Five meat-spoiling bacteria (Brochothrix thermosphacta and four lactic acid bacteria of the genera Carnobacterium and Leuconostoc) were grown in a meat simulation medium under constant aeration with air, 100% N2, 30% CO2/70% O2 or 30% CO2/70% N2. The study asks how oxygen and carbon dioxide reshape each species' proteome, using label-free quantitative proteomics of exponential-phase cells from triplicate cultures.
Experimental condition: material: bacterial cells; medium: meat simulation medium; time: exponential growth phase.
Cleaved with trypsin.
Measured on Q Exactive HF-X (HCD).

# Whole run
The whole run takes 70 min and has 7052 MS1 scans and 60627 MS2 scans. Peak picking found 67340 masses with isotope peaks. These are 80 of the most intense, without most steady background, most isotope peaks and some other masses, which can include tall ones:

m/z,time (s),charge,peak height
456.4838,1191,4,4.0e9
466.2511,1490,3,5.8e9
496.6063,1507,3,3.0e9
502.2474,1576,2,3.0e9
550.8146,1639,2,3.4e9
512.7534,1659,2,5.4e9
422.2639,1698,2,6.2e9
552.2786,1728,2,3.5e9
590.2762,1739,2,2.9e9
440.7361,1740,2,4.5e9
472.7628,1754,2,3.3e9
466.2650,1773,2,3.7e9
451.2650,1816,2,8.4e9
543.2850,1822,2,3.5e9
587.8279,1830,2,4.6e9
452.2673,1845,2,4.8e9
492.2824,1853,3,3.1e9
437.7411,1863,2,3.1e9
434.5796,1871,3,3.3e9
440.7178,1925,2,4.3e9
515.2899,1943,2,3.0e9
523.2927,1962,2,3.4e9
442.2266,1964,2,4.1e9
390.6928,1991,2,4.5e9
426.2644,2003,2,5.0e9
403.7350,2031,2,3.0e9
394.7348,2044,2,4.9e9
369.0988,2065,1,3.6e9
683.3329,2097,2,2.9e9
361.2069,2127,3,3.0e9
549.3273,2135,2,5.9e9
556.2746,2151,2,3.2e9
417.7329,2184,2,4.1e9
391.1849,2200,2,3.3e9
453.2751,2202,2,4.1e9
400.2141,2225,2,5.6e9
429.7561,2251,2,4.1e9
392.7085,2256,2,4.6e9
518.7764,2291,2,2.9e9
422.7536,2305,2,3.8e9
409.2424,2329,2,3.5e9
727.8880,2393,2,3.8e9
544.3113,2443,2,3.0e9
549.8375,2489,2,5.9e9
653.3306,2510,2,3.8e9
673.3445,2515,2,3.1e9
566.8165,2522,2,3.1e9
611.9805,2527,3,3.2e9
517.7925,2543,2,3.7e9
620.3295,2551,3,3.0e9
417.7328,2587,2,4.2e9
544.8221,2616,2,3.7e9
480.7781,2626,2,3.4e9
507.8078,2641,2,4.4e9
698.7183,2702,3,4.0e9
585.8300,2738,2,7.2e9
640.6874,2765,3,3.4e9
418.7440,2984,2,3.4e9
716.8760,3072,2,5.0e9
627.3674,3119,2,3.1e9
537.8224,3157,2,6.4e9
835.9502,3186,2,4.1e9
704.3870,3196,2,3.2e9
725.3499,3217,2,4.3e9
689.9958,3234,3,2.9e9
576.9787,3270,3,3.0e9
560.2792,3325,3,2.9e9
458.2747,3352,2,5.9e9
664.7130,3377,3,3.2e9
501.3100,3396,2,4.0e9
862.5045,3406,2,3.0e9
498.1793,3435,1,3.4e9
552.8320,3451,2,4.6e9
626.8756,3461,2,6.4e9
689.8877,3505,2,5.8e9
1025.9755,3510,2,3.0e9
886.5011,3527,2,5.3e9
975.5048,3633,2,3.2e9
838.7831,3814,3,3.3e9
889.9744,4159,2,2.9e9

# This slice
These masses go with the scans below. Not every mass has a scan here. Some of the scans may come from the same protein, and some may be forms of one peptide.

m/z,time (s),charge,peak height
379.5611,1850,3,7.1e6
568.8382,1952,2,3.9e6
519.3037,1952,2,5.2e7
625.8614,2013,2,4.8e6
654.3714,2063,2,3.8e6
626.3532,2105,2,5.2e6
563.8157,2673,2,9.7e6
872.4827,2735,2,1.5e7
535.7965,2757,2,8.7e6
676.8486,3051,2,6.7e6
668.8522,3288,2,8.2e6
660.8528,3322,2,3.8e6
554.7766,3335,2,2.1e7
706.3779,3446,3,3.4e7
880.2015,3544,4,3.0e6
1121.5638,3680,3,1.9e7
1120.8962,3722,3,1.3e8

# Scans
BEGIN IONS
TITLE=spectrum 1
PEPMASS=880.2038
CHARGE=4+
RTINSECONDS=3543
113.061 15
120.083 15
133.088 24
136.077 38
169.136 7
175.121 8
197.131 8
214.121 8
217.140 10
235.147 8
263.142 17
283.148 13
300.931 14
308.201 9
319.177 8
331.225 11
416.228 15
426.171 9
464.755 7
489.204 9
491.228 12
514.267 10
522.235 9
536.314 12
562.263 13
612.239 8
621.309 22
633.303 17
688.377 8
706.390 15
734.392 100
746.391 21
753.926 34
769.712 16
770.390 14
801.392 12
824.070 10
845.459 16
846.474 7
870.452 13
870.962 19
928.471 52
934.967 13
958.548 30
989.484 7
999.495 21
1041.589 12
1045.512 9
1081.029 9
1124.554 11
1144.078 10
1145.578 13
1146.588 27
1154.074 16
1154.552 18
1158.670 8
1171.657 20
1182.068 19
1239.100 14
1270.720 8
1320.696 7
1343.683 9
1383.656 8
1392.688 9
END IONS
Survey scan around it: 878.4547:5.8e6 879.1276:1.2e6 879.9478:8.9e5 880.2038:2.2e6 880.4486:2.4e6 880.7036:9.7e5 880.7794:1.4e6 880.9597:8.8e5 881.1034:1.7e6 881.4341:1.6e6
Marked peaks: 120.083 [imm F] | 136.077 [imm Y] | 175.121 [y1] | 308.201 [int LPP] | 331.225 [y2] | 416.228 [b7^2+] | 464.755 [b8^2+] | 522.235 [b4] | 536.314 [int PPLLD] | 621.309 [b5] | 734.392 [b6] | 770.390 [y13^2+] | 870.452 [y15^2+] | 928.471 [y24^3+] | 934.967 [y16^2+] | 999.495 [y17^2+] | 1041.589 [b9] | 1045.512 [b18-17^2+] | 1081.029 [y18^2+] | 1124.554 [y19^2+] | 1182.068 [y20^2+] | 1343.683 [y23^2+]
Assignment: RSYDVLPPLLDSYEETVEVQGTTYPAFDRR isolated at M+1 (0.90)
Source protein: 2,3-bisphosphoglycerate-dependent phosphoglycerate mutase (gpmA, A0AB35G0W1)

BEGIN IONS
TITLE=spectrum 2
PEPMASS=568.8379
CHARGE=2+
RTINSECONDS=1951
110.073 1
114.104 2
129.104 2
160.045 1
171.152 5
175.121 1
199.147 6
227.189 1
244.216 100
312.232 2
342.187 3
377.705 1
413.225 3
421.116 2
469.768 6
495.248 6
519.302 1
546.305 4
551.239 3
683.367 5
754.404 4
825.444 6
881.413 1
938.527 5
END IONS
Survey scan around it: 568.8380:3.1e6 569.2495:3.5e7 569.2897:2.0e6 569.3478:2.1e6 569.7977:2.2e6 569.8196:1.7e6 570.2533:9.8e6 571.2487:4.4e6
Marked peaks: 110.073 [imm H] | 171.152 [a2] | 175.121 [y1] | 199.147 [b2] | 312.232 [b3] | 342.187 [y6^2+] | 377.705 [y7^2+] | 413.225 [y8^2+] | 469.768 [y9^2+] | 519.302 [y10^2+] | 546.305 [y5] | 683.367 [y6] | 754.404 [y7] | 825.444 [y8] | 938.527 [y9]
Assignment: VVIAAHGNSLR (0.99)
Source protein: 2,3-bisphosphoglycerate-dependent phosphoglycerate mutase (gpmA, A0AB35G0W1)

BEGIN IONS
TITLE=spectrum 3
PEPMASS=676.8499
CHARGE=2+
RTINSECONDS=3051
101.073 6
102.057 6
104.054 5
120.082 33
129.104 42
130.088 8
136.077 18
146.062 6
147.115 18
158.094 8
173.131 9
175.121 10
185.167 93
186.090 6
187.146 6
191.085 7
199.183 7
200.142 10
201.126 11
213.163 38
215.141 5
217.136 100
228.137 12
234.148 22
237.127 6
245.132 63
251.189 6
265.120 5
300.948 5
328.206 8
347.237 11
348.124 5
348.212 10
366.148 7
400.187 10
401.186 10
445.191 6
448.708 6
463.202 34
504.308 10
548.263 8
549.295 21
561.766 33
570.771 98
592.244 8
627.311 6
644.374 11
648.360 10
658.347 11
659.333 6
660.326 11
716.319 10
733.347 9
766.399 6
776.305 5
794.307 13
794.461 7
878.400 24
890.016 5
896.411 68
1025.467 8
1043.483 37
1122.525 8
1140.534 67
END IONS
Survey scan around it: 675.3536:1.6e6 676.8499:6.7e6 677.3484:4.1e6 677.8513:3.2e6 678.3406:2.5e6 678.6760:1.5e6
Marked peaks: 102.057 [imm E] | 120.082 [imm F] | 129.104 [y1-18] | 130.088 [y1-17] | 147.115 [y1] | 173.131 [int IS-28] | 185.167 [a2] | 201.126 [int IS] | 213.163 [b2] | 217.136 [int PF-28] | 234.148 [y2] | 245.132 [int PF] | 347.237 [y3] | 348.124 [int W[Dioxidation]E] | 366.148 [int FW[Dioxidation]] | 448.708 [y7^2+] | 463.202 [int PFW[Dioxidation]] | 549.295 [y5] | 561.766 [y9-18^2+] | 570.771 [y9^2+] | 592.244 [int PFW[Dioxidation]E] | 627.311 [y10^2+] | 660.326 [y6-18] | 794.307 [int PFW[Dioxidation]ESD] | 878.400 [y7-18] | 896.411 [y7] | 1025.467 [y8-18] | 1043.483 [y8] | 1122.525 [y9-18] | 1140.534 [y9]
Assignment: VLPFW[Dioxidation]ESDISK (0.90)
Source protein: 2,3-bisphosphoglycerate-dependent phosphoglycerate mutase (gpmA, A0AB35G0W1)

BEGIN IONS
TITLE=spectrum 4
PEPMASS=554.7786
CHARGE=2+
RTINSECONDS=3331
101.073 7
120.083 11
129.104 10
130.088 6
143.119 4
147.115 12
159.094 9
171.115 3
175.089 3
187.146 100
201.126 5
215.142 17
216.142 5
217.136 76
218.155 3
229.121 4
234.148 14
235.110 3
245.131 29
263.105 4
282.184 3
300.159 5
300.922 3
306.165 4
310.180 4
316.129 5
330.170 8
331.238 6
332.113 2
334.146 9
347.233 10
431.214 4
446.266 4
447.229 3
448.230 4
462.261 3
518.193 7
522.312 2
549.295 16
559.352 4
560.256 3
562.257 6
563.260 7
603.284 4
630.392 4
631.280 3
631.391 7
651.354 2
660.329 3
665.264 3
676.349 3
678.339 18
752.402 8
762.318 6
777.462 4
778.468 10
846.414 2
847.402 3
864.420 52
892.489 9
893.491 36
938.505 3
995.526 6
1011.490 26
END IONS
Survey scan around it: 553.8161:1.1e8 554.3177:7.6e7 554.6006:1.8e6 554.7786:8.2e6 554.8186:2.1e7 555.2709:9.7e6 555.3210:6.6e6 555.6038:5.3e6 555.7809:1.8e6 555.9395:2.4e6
Compared with scan 3, the neutral mass is about 244.14 Da lighter. Shared peaks include that scan's y1, y2, y3 and y5.
Marked peaks: 120.083 [imm F] | 129.104 [y1-18] | 130.088 [y1-17] | 147.115 [y1] | 159.094 [imm W] | 201.126 [int IS] | 217.136 [a2] | 229.121 [int DI] | 234.148 [y2] | 245.131 [b2] | 332.113 [int ESD] | 347.233 [y3] | 431.214 [b3] | 462.261 [y4] | 518.193 [int WESD] | 549.295 [y5] | 560.256 [b4] | 660.329 [y6-18] | 678.339 [y6] | 762.318 [b6] | 846.414 [y7-18] | 864.420 [y7] | 1011.490 [y8]
Assignment: PFWESDISK (0.99)
Source protein: 2,3-bisphosphoglycerate-dependent phosphoglycerate mutase (gpmA, A0AB35G0W1)

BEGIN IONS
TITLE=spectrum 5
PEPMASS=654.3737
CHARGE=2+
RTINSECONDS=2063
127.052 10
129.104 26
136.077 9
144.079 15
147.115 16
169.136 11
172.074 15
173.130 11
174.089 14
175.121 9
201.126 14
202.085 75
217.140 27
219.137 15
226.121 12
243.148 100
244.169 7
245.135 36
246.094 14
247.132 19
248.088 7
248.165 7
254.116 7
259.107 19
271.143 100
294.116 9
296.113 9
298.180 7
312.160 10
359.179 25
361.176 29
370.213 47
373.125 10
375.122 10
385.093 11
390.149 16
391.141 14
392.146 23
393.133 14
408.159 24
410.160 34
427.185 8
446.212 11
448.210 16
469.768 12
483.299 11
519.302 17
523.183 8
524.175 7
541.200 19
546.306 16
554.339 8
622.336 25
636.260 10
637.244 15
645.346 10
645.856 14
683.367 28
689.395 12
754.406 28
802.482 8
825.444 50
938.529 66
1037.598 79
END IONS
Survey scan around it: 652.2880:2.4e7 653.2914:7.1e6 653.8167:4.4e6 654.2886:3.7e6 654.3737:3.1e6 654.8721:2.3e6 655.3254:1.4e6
Relative to scan 2, this peptide measures about 171.07 Da heavier. Recurring here: that scan's y1, y5, y6, y7, y8, y9, y9^2+ and y10^2+. Moved by the same mass: that scan's b2 to 370.213 (b3 here), b3 to 483.299 (b4 here).
Marked peaks: 144.079 [a1] | 172.074 [b1] | 173.130 [int SL-28] | 174.089 [int NS-28] | 175.121 [y1] | 201.126 [int SL] | 202.085 [int NS] | 243.148 [a2] | 254.116 [b2-17] | 259.107 [int GNS] | 271.143 [b2] | 370.213 [b3] | 469.768 [y9^2+] | 483.299 [b4] | 519.302 [y10^2+] | 546.306 [y5] | 554.339 [b5] | 645.856 [precursor-17^2+] | 683.367 [y6] | 754.406 [y7] | 825.444 [y8] | 938.529 [y9] | 1037.598 [y10]
Assignment: [Carbamidomethyl]-NVVIAAHGNSLR (0.80); alternatively other (0.20)
Source protein: 2,3-bisphosphoglycerate-dependent phosphoglycerate mutase (gpmA, A0AB35G0W1), if the peptide is right

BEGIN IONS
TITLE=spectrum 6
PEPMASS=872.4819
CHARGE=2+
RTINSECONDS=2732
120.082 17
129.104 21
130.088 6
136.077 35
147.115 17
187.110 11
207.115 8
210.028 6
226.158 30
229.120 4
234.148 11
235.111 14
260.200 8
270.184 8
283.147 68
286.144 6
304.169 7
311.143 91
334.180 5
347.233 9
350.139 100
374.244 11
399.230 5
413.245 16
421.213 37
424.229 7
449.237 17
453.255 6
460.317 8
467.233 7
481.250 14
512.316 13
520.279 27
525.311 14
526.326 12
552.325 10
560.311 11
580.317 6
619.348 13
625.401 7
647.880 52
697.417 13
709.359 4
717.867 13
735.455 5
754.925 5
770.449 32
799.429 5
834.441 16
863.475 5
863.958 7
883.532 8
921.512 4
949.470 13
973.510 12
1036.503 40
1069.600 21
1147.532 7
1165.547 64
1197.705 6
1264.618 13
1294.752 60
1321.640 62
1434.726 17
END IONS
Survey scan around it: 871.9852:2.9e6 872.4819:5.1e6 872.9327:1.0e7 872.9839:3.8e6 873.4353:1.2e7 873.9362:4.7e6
Marked peaks: 129.104 [y1-18] | 130.088 [y1-17] | 136.077 [imm Y] | 147.115 [y1] | 207.115 [a2] | 235.111 [b2] | 260.200 [y2] | 286.144 [int ADV] | 350.139 [b3] | 374.244 [y3] | 525.311 [int PKGEL] | 560.311 [y5] | 647.880 [y12^2+] | 697.417 [y13^2+] | 754.925 [y14^2+] | 770.449 [y7] | 883.532 [y8] | 973.510 [b9] | 1069.600 [y10] | 1197.705 [y11] | 1294.752 [y12]
Assignment: YADVPKGELPLGENLK isolated at M+1 (0.99)
Source protein: 2,3-bisphosphoglycerate-dependent phosphoglycerate mutase (gpmA, A0AB35G0W1)

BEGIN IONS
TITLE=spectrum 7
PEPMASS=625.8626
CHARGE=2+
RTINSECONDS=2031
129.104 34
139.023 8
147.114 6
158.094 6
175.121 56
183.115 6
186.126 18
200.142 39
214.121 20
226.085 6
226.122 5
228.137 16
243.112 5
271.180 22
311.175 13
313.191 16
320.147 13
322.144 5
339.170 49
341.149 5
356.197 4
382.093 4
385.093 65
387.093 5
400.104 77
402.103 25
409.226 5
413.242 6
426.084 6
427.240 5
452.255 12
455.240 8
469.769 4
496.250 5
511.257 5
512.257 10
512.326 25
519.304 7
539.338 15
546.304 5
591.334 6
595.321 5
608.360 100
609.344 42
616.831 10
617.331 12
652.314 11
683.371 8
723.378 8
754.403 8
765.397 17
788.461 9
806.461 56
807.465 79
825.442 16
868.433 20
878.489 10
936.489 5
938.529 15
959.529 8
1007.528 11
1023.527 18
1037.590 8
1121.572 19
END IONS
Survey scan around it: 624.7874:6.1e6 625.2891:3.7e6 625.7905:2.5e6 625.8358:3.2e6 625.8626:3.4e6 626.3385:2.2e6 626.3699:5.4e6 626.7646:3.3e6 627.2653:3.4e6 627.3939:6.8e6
Relative to scan 2, the neutral mass is about 114.05 Da heavier. Recurring here: scan 2's y1, y5, y6, y7, y8, y9, y9^2+ and y10^2+. Shifted by that mass: scan 2's b2 to 313.191 (b3 here).
Marked peaks: 158.094 [y1-17] | 175.121 [y1] | 186.126 [a2] | 214.121 [b2] | 271.180 [y2-17] | 313.191 [b3] | 469.769 [y9^2+] | 519.304 [y10^2+] | 546.304 [y5] | 683.371 [y6] | 754.403 [y7] | 825.442 [y8] | 938.529 [y9] | 1037.590 [y10]
Assignment: NVVIAAHGNSLR (0.99)
Source protein: 2,3-bisphosphoglycerate-dependent phosphoglycerate mutase (gpmA, A0AB35G0W1)
Probably co-isolated: NLSNVQVM[Oxidation]TTK, charge 2, m/z 625.84; its peaks: 147.114 [y1] | 228.137 [b2] | 496.250 [y4] | 595.321 [y5] | 723.378 [y6] | 936.489 [y8] | 1023.527 [y9]

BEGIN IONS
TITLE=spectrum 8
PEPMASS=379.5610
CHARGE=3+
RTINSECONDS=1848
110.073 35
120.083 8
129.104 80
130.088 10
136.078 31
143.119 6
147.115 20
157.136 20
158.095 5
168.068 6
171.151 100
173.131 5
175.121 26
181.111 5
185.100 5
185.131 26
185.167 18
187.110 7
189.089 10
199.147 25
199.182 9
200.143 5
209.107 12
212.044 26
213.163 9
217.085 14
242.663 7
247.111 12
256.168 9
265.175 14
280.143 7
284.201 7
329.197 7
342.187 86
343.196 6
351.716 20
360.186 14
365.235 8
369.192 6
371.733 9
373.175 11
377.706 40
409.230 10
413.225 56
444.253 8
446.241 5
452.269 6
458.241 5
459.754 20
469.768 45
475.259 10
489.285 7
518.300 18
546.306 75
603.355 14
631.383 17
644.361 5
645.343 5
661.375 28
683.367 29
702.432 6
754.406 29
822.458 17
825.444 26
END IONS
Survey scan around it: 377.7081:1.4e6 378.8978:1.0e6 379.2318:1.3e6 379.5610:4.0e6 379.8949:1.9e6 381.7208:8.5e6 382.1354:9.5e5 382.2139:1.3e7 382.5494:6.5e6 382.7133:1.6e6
Same neutral mass as scan 2, in a different charge state, but 2 min earlier. Shared peaks include that scan's y5, y6, y6^2+, y7, y7^2+, y8, y8^2+ and y9^2+.
Marked peaks: 110.073 [imm H] | 157.136 [int IA-28] | 158.095 [y1-17] | 171.151 [a2] | 175.121 [y1] | 181.111 [int AH-28] | 185.131 [int IA] | 185.167 [int VI-28] | 199.147 [b2] | 209.107 [int AH] | 213.163 [int VI] | 256.168 [int IAA] | 280.143 [int AAH] | 284.201 [int VIA] | 342.187 [y6^2+] | 369.192 [y7-17^2+] | 377.706 [y7^2+] | 413.225 [y8^2+] | 469.768 [y9^2+] | 489.285 [y4] | 546.306 [y5] | 683.367 [y6] | 754.406 [y7] | 825.444 [y8]
Assignment: VVIAAHGNSLR (0.99)
Source protein: 2,3-bisphosphoglycerate-dependent phosphoglycerate mutase (gpmA, A0AB35G0W1)

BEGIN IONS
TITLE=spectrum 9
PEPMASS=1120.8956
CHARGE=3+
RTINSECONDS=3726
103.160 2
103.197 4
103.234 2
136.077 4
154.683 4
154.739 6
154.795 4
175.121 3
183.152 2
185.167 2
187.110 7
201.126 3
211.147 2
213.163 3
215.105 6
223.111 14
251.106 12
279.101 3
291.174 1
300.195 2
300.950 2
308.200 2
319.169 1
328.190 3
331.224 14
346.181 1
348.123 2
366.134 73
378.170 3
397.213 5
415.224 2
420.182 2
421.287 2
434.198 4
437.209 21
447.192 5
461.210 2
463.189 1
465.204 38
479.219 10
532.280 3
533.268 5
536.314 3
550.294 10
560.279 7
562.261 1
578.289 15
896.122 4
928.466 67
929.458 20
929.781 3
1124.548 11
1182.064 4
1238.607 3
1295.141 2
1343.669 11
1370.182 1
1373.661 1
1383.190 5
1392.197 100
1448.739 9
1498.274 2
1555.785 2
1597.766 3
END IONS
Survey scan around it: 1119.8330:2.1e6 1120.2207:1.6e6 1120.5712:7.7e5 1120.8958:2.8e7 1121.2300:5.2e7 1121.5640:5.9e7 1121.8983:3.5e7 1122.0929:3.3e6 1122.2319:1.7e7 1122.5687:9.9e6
Marked peaks: 136.077 [imm Y] | 175.121 [y1] | 183.152 [int LP-28] | 185.167 [int VL-28] | 187.110 [int DV-28] | 201.126 [int TV] | 211.147 [int LP] | 213.163 [int VL] | 215.105 [int DV] | 223.111 [a2] | 251.106 [b2] | 279.101 [int YD] | 308.200 [int LPP] | 328.190 [int DVL] | 331.224 [y2] | 348.123 [b3-18] | 366.134 [b3] | 378.170 [int YDV] | 421.287 [int LPPL] | 437.209 [a4] | 447.192 [b4-18] | 465.204 [b4] | 479.219 [int LDSY] | 536.314 [int PPLLD] | 550.294 [a5] | 560.279 [b5-18] | 578.289 [b5] | 1124.548 [y19^2+] | 1182.064 [y20^2+] | 1238.607 [y21^2+] | 1295.141 [y22^2+] | 1343.669 [y23^2+] | 1383.190 [y24-18^2+] | 1392.197 [y24^2+] | 1448.739 [y25^2+] | 1498.274 [y26^2+] | 1555.785 [y27^2+]
Assignment: SYDVLPPLLDSYEETVEVQGTTYPAFDRR (0.90)
Source protein: 2,3-bisphosphoglycerate-dependent phosphoglycerate mutase (gpmA, A0AB35G0W1)

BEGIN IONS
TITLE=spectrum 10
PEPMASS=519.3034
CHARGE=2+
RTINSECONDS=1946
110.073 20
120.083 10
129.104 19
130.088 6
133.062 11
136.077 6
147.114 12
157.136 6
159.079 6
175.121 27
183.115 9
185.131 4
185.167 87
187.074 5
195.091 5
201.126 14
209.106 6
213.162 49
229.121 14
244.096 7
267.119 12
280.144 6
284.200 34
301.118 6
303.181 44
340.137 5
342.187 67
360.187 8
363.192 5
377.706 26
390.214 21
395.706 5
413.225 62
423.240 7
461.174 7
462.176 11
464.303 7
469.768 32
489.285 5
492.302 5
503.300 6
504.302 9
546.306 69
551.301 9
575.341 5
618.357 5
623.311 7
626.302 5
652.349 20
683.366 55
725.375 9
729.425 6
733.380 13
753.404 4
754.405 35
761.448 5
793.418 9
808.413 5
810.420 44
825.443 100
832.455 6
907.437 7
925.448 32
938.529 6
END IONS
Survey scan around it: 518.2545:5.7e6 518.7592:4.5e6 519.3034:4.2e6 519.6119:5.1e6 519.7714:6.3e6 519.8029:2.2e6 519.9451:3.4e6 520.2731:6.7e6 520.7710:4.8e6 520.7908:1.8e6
Relative to scan 8, the neutral mass is about 99.07 Da lighter. The peaks in common include scan 8's y5, y6, y6^2+, y7, y7^2+, y8, y8^2+ and y9^2+.
Marked peaks: 110.073 [imm H] | 157.136 [int IA-28] | 175.121 [y1] | 183.115 [int SL-18] | 185.131 [int IA] | 185.167 [a2] | 195.091 [int HG] | 201.126 [int SL] | 209.106 [int AH] | 213.162 [b2] | 280.144 [int AAH] | 284.200 [b3] | 342.187 [y6^2+] | 377.706 [y7^2+] | 413.225 [y8^2+] | 423.240 [b9-18^2+] | 464.303 [a5] | 469.768 [y9^2+] | 489.285 [y4] | 492.302 [b5] | 546.306 [y5] | 683.366 [y6] | 754.405 [y7] | 808.413 [y8-17] | 825.443 [y8] | 938.529 [y9]
Assignment: VIAAHGNSLR (0.99)
Source protein: 2,3-bisphosphoglycerate-dependent phosphoglycerate mutase (gpmA, A0AB35G0W1)

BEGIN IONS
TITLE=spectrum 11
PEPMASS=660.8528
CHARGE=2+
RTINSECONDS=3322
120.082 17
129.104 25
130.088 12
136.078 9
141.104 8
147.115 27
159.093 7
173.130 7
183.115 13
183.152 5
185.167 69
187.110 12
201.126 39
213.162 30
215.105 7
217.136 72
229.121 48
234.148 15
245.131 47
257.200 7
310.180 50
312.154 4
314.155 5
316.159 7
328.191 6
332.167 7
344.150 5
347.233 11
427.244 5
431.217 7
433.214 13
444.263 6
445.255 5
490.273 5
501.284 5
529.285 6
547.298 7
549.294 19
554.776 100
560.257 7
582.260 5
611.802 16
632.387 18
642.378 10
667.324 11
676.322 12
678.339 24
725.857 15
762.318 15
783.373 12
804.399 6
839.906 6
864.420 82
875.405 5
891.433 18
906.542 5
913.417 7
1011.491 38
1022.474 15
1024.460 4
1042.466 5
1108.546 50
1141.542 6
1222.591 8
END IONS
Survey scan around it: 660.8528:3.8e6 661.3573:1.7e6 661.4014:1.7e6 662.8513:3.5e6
Against scan 3, the neutral mass is about 31.99 Da lighter. Shared peaks include that scan's b2, y1, y2, y3 and y5. Shifted by that mass, divided by the ion's charge: scan 3's y7 to 864.420, y8 to 1011.491, y9 to 1108.546, y9^2+ to 554.776.
Marked peaks: 120.082 [imm F] | 129.104 [y1-18] | 130.088 [y1-17] | 147.115 [y1] | 159.093 [imm W] | 173.130 [int IS-28] | 183.115 [int IS-18] | 185.167 [a2] | 201.126 [int IS] | 213.162 [b2] | 217.136 [int PF-28] | 229.121 [int DI] | 234.148 [y2] | 245.131 [int PF] | 347.233 [y3] | 549.294 [y5] | 554.776 [y9^2+] | 560.257 [int PFWE] | 678.339 [y6] | 762.318 [int PFWESD] | 864.420 [y7] | 1011.491 [y8] | 1108.546 [y9]
Assignment: VLPFWESDISK (0.99)
Source protein: 2,3-bisphosphoglycerate-dependent phosphoglycerate mutase (gpmA, A0AB35G0W1)

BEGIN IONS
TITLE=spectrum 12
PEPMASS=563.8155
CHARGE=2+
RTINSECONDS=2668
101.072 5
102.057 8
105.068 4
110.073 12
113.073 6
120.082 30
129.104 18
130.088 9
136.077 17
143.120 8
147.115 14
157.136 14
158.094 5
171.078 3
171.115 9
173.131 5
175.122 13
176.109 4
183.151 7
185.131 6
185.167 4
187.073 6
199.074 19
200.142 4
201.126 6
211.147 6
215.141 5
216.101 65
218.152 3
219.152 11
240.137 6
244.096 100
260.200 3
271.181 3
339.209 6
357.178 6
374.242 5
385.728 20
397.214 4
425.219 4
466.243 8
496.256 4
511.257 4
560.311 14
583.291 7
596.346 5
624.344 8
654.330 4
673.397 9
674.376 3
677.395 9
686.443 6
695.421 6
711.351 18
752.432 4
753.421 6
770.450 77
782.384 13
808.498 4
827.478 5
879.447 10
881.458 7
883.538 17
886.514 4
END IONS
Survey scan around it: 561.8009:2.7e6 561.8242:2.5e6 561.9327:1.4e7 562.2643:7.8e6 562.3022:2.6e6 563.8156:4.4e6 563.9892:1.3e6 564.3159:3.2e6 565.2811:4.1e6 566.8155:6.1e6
Marked peaks: 102.057 [imm E] | 129.104 [y1-18] | 130.088 [y1-17] | 143.120 [int LG-28] | 147.115 [y1] | 171.115 [int LG] | 183.151 [int LP-28] | 187.073 [int GE] | 211.147 [int LP] | 216.101 [a2] | 244.096 [b2] | 260.200 [y2] | 357.178 [b3] | 374.242 [y3] | 385.728 [y7^2+] | 397.214 [int PLGE] | 511.257 [int PLGEN] | 560.311 [y5] | 596.346 [a6] | 624.344 [b6] | 673.397 [y6] | 753.421 [y7-17] | 770.450 [y7] | 883.538 [y8]
Assignment: [Carbamidomethyl]-GELPLGENLK (0.70); alternatively other (0.30)
Source protein: 2,3-bisphosphoglycerate-dependent phosphoglycerate mutase (gpmA, A0AB35G0W1), if the peptide is right

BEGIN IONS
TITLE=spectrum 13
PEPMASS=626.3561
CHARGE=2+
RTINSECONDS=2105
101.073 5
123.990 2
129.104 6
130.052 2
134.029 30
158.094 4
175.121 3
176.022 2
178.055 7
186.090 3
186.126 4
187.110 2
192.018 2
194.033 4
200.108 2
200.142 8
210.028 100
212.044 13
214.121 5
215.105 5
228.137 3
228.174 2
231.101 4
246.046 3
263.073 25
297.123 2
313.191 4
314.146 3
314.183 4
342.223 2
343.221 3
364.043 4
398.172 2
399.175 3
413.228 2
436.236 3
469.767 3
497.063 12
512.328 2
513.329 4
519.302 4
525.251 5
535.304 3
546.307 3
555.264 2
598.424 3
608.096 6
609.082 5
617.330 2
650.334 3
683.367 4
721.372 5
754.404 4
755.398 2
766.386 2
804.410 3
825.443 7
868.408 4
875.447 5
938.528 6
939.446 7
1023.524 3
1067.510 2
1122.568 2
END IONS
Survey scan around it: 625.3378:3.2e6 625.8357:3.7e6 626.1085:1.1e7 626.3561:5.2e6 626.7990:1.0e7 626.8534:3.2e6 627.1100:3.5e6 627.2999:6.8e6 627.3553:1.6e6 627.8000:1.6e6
Marked peaks: 158.094 [y1-17] | 175.121 [y1] | 186.126 [a2] | 214.121 [b2] | 313.191 [b3] | 413.228 [y8^2+] | 469.767 [y9^2+] | 519.302 [y10^2+] | 546.307 [y5] | 683.367 [y6] | 754.404 [y7] | 825.443 [y8] | 938.528 [y9]
Assignment: NVVIAAHGNSLR isolated at M+1 (0.80); alternatively N[Deamidated]VVIAAHGNSLR (0.05); alternatively other (0.15)
The 1 Da shift has two readings: isotope or deamidation.
Source protein: 2,3-bisphosphoglycerate-dependent phosphoglycerate mutase (gpmA, A0AB35G0W1)

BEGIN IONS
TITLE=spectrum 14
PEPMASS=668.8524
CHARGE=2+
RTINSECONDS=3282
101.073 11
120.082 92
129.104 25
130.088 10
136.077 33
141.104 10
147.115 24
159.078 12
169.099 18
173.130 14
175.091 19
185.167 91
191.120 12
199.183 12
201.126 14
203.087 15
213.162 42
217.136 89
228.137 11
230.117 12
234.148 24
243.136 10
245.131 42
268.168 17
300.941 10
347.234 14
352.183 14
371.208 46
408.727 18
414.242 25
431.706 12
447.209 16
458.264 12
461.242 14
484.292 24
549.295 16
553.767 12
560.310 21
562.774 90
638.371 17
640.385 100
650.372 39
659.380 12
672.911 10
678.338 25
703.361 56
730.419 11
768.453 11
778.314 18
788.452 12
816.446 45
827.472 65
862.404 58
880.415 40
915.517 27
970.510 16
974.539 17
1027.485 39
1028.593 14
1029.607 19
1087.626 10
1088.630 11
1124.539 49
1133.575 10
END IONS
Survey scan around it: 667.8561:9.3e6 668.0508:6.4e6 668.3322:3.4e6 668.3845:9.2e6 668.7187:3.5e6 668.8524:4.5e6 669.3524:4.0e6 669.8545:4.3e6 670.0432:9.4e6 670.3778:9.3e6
Relative to scan 11, this peptide measures about 16.00 Da heavier. The peaks in common include that scan's b2, y1, y2, y3, y5 and y6. Moved by the same mass, divided by the ion's charge: scan 11's y7 to 880.415, y8 to 1027.485, y9 to 1124.539, y9^2+ to 562.774.
Marked peaks: 120.082 [imm F] | 129.104 [y1-18] | 130.088 [y1-17] | 147.115 [y1] | 185.167 [a2] | 213.162 [b2] | 234.148 [y2] | 347.234 [y3] | 431.706 [y7-18^2+] | 447.209 [int PFW[Oxidation]] | 549.295 [y5] | 553.767 [y9-18^2+] | 562.774 [y9^2+] | 678.338 [y6] | 778.314 [int PFW[Oxidation]ESD] | 862.404 [y7-18] | 880.415 [y7] | 1027.485 [y8] | 1124.539 [y9]
Assignment: VLPFW[Oxidation]ESDISK (0.90)
Source protein: 2,3-bisphosphoglycerate-dependent phosphoglycerate mutase (gpmA, A0AB35G0W1)

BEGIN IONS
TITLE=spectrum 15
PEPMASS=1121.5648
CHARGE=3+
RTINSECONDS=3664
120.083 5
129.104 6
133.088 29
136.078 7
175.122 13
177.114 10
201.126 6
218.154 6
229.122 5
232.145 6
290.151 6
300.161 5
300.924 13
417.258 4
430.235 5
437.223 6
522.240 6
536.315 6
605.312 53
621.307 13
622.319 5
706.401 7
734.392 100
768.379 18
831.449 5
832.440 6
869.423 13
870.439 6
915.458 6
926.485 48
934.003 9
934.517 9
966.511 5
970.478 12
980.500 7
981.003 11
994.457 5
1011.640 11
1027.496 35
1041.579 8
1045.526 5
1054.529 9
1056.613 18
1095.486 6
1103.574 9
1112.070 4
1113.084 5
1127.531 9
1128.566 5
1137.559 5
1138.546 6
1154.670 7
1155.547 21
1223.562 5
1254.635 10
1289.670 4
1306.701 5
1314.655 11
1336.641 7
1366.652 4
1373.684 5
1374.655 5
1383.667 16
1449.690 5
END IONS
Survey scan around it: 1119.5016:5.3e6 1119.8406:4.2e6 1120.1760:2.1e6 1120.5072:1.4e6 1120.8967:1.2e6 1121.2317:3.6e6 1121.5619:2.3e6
Marked peaks: 120.083 [imm F] | 136.078 [imm Y] | 175.122 [y1] | 201.126 [int TV] | 229.122 [int LD] | 290.151 [y2] | 437.223 [y3] | 522.240 [b4] | 536.315 [int PPLLD] | 605.312 [y5] | 621.307 [b5] | 706.401 [a6] | 734.392 [b6] | 768.379 [y6] | 831.449 [b7] | 869.423 [y7] | 970.478 [y8] | 980.500 [b17-18^2+] | 981.003 [b17-17^2+] | 994.457 [y17-17^2+] | 1027.496 [y9] | 1041.579 [b9] | 1045.526 [b18-17^2+] | 1095.486 [y19-17^2+] | 1103.574 [b19^2+] | 1137.559 [y10-18] | 1138.546 [y10-17] | 1154.670 [b10] | 1155.547 [y10] | 1254.635 [y11] | 1366.652 [y12-17] | 1383.667 [y12]
Assignment: RSYDVLPPLLDSYEETVEVQGTTYPAFDR isolated at M+2 (0.99)
Source protein: 2,3-bisphosphoglycerate-dependent phosphoglycerate mutase (gpmA, A0AB35G0W1)

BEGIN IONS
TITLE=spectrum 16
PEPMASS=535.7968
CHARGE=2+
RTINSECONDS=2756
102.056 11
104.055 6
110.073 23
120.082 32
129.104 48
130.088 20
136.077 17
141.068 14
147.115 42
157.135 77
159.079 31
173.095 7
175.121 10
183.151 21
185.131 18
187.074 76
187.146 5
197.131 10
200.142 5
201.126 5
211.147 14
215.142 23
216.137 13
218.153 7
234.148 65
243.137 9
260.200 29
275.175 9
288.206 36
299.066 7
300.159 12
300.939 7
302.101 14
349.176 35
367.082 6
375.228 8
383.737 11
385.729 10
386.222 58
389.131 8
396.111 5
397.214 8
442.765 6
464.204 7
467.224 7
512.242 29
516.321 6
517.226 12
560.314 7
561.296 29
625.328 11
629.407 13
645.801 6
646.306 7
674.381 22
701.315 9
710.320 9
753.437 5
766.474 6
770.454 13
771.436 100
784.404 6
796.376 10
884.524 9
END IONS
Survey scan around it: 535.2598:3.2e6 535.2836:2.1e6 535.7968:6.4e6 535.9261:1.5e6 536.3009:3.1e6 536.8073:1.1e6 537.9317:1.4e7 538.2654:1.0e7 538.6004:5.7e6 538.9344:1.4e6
Marked peaks: 102.056 [imm E] | 129.104 [y1-18] | 130.088 [y1-17] | 147.115 [y1] | 159.079 [a2] | 187.074 [b2] | 260.200 [y2] | 300.159 [b3] | 302.101 [int GEN[Deamidated]] | 375.228 [y3] | 386.222 [y7^2+] | 397.214 [b4] | 442.765 [y8^2+] | 512.242 [int PLGEN[Deamidated]] | 561.296 [y5] | 625.328 [int PLGEN[Deamidated]L] | 674.381 [y6] | 771.436 [y7] | 884.524 [y8]
Assignment: GELPLGEN[Deamidated]LK (0.99)
Source protein: 2,3-bisphosphoglycerate-dependent phosphoglycerate mutase (gpmA, A0AB35G0W1)

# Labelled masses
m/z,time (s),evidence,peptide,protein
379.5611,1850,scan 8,VVIAAHGNSLR,gpmA
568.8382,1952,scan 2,VVIAAHGNSLR,gpmA
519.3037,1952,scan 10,VIAAHGNSLR,gpmA
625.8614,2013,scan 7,NVVIAAHGNSLR,gpmA
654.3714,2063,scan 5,[Carbamidomethyl]-NVVIAAHGNSLR (uncertain),"gpmA, if the peptide is right"
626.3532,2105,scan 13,NVVIAAHGNSLR isolated at M+1 (uncertain),gpmA
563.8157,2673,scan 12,[Carbamidomethyl]-GELPLGENLK (uncertain),"gpmA, if the peptide is right"
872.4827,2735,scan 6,YADVPKGELPLGENLK isolated at M+1,gpmA
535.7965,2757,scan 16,GELPLGEN[Deamidated]LK,gpmA
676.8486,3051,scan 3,VLPFW[Dioxidation]ESDISK,gpmA
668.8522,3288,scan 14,VLPFW[Oxidation]ESDISK,gpmA
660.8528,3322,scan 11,VLPFWESDISK,gpmA
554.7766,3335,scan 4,PFWESDISK,gpmA
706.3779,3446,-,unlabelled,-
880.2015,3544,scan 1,RSYDVLPPLLDSYEETVEVQGTTYPAFDRR isolated at M+1,gpmA
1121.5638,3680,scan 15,RSYDVLPPLLDSYEETVEVQGTTYPAFDR isolated at M+2,gpmA
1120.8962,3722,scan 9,SYDVLPPLLDSYEETVEVQGTTYPAFDRR,gpmA

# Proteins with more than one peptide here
- Scans 1, 2, 3, 4, 6, 7, 8, 9, 10, 11, 13, 14, 15 and 16: 10 peptides of 2,3-bisphosphoglycerate-dependent phosphoglycerate mutase (gpmA, A0AB35G0W1). These scans cover residues 115-160, 166-176 and 183-194 of its 237 residues. Scans 5 and 12 may belong here too.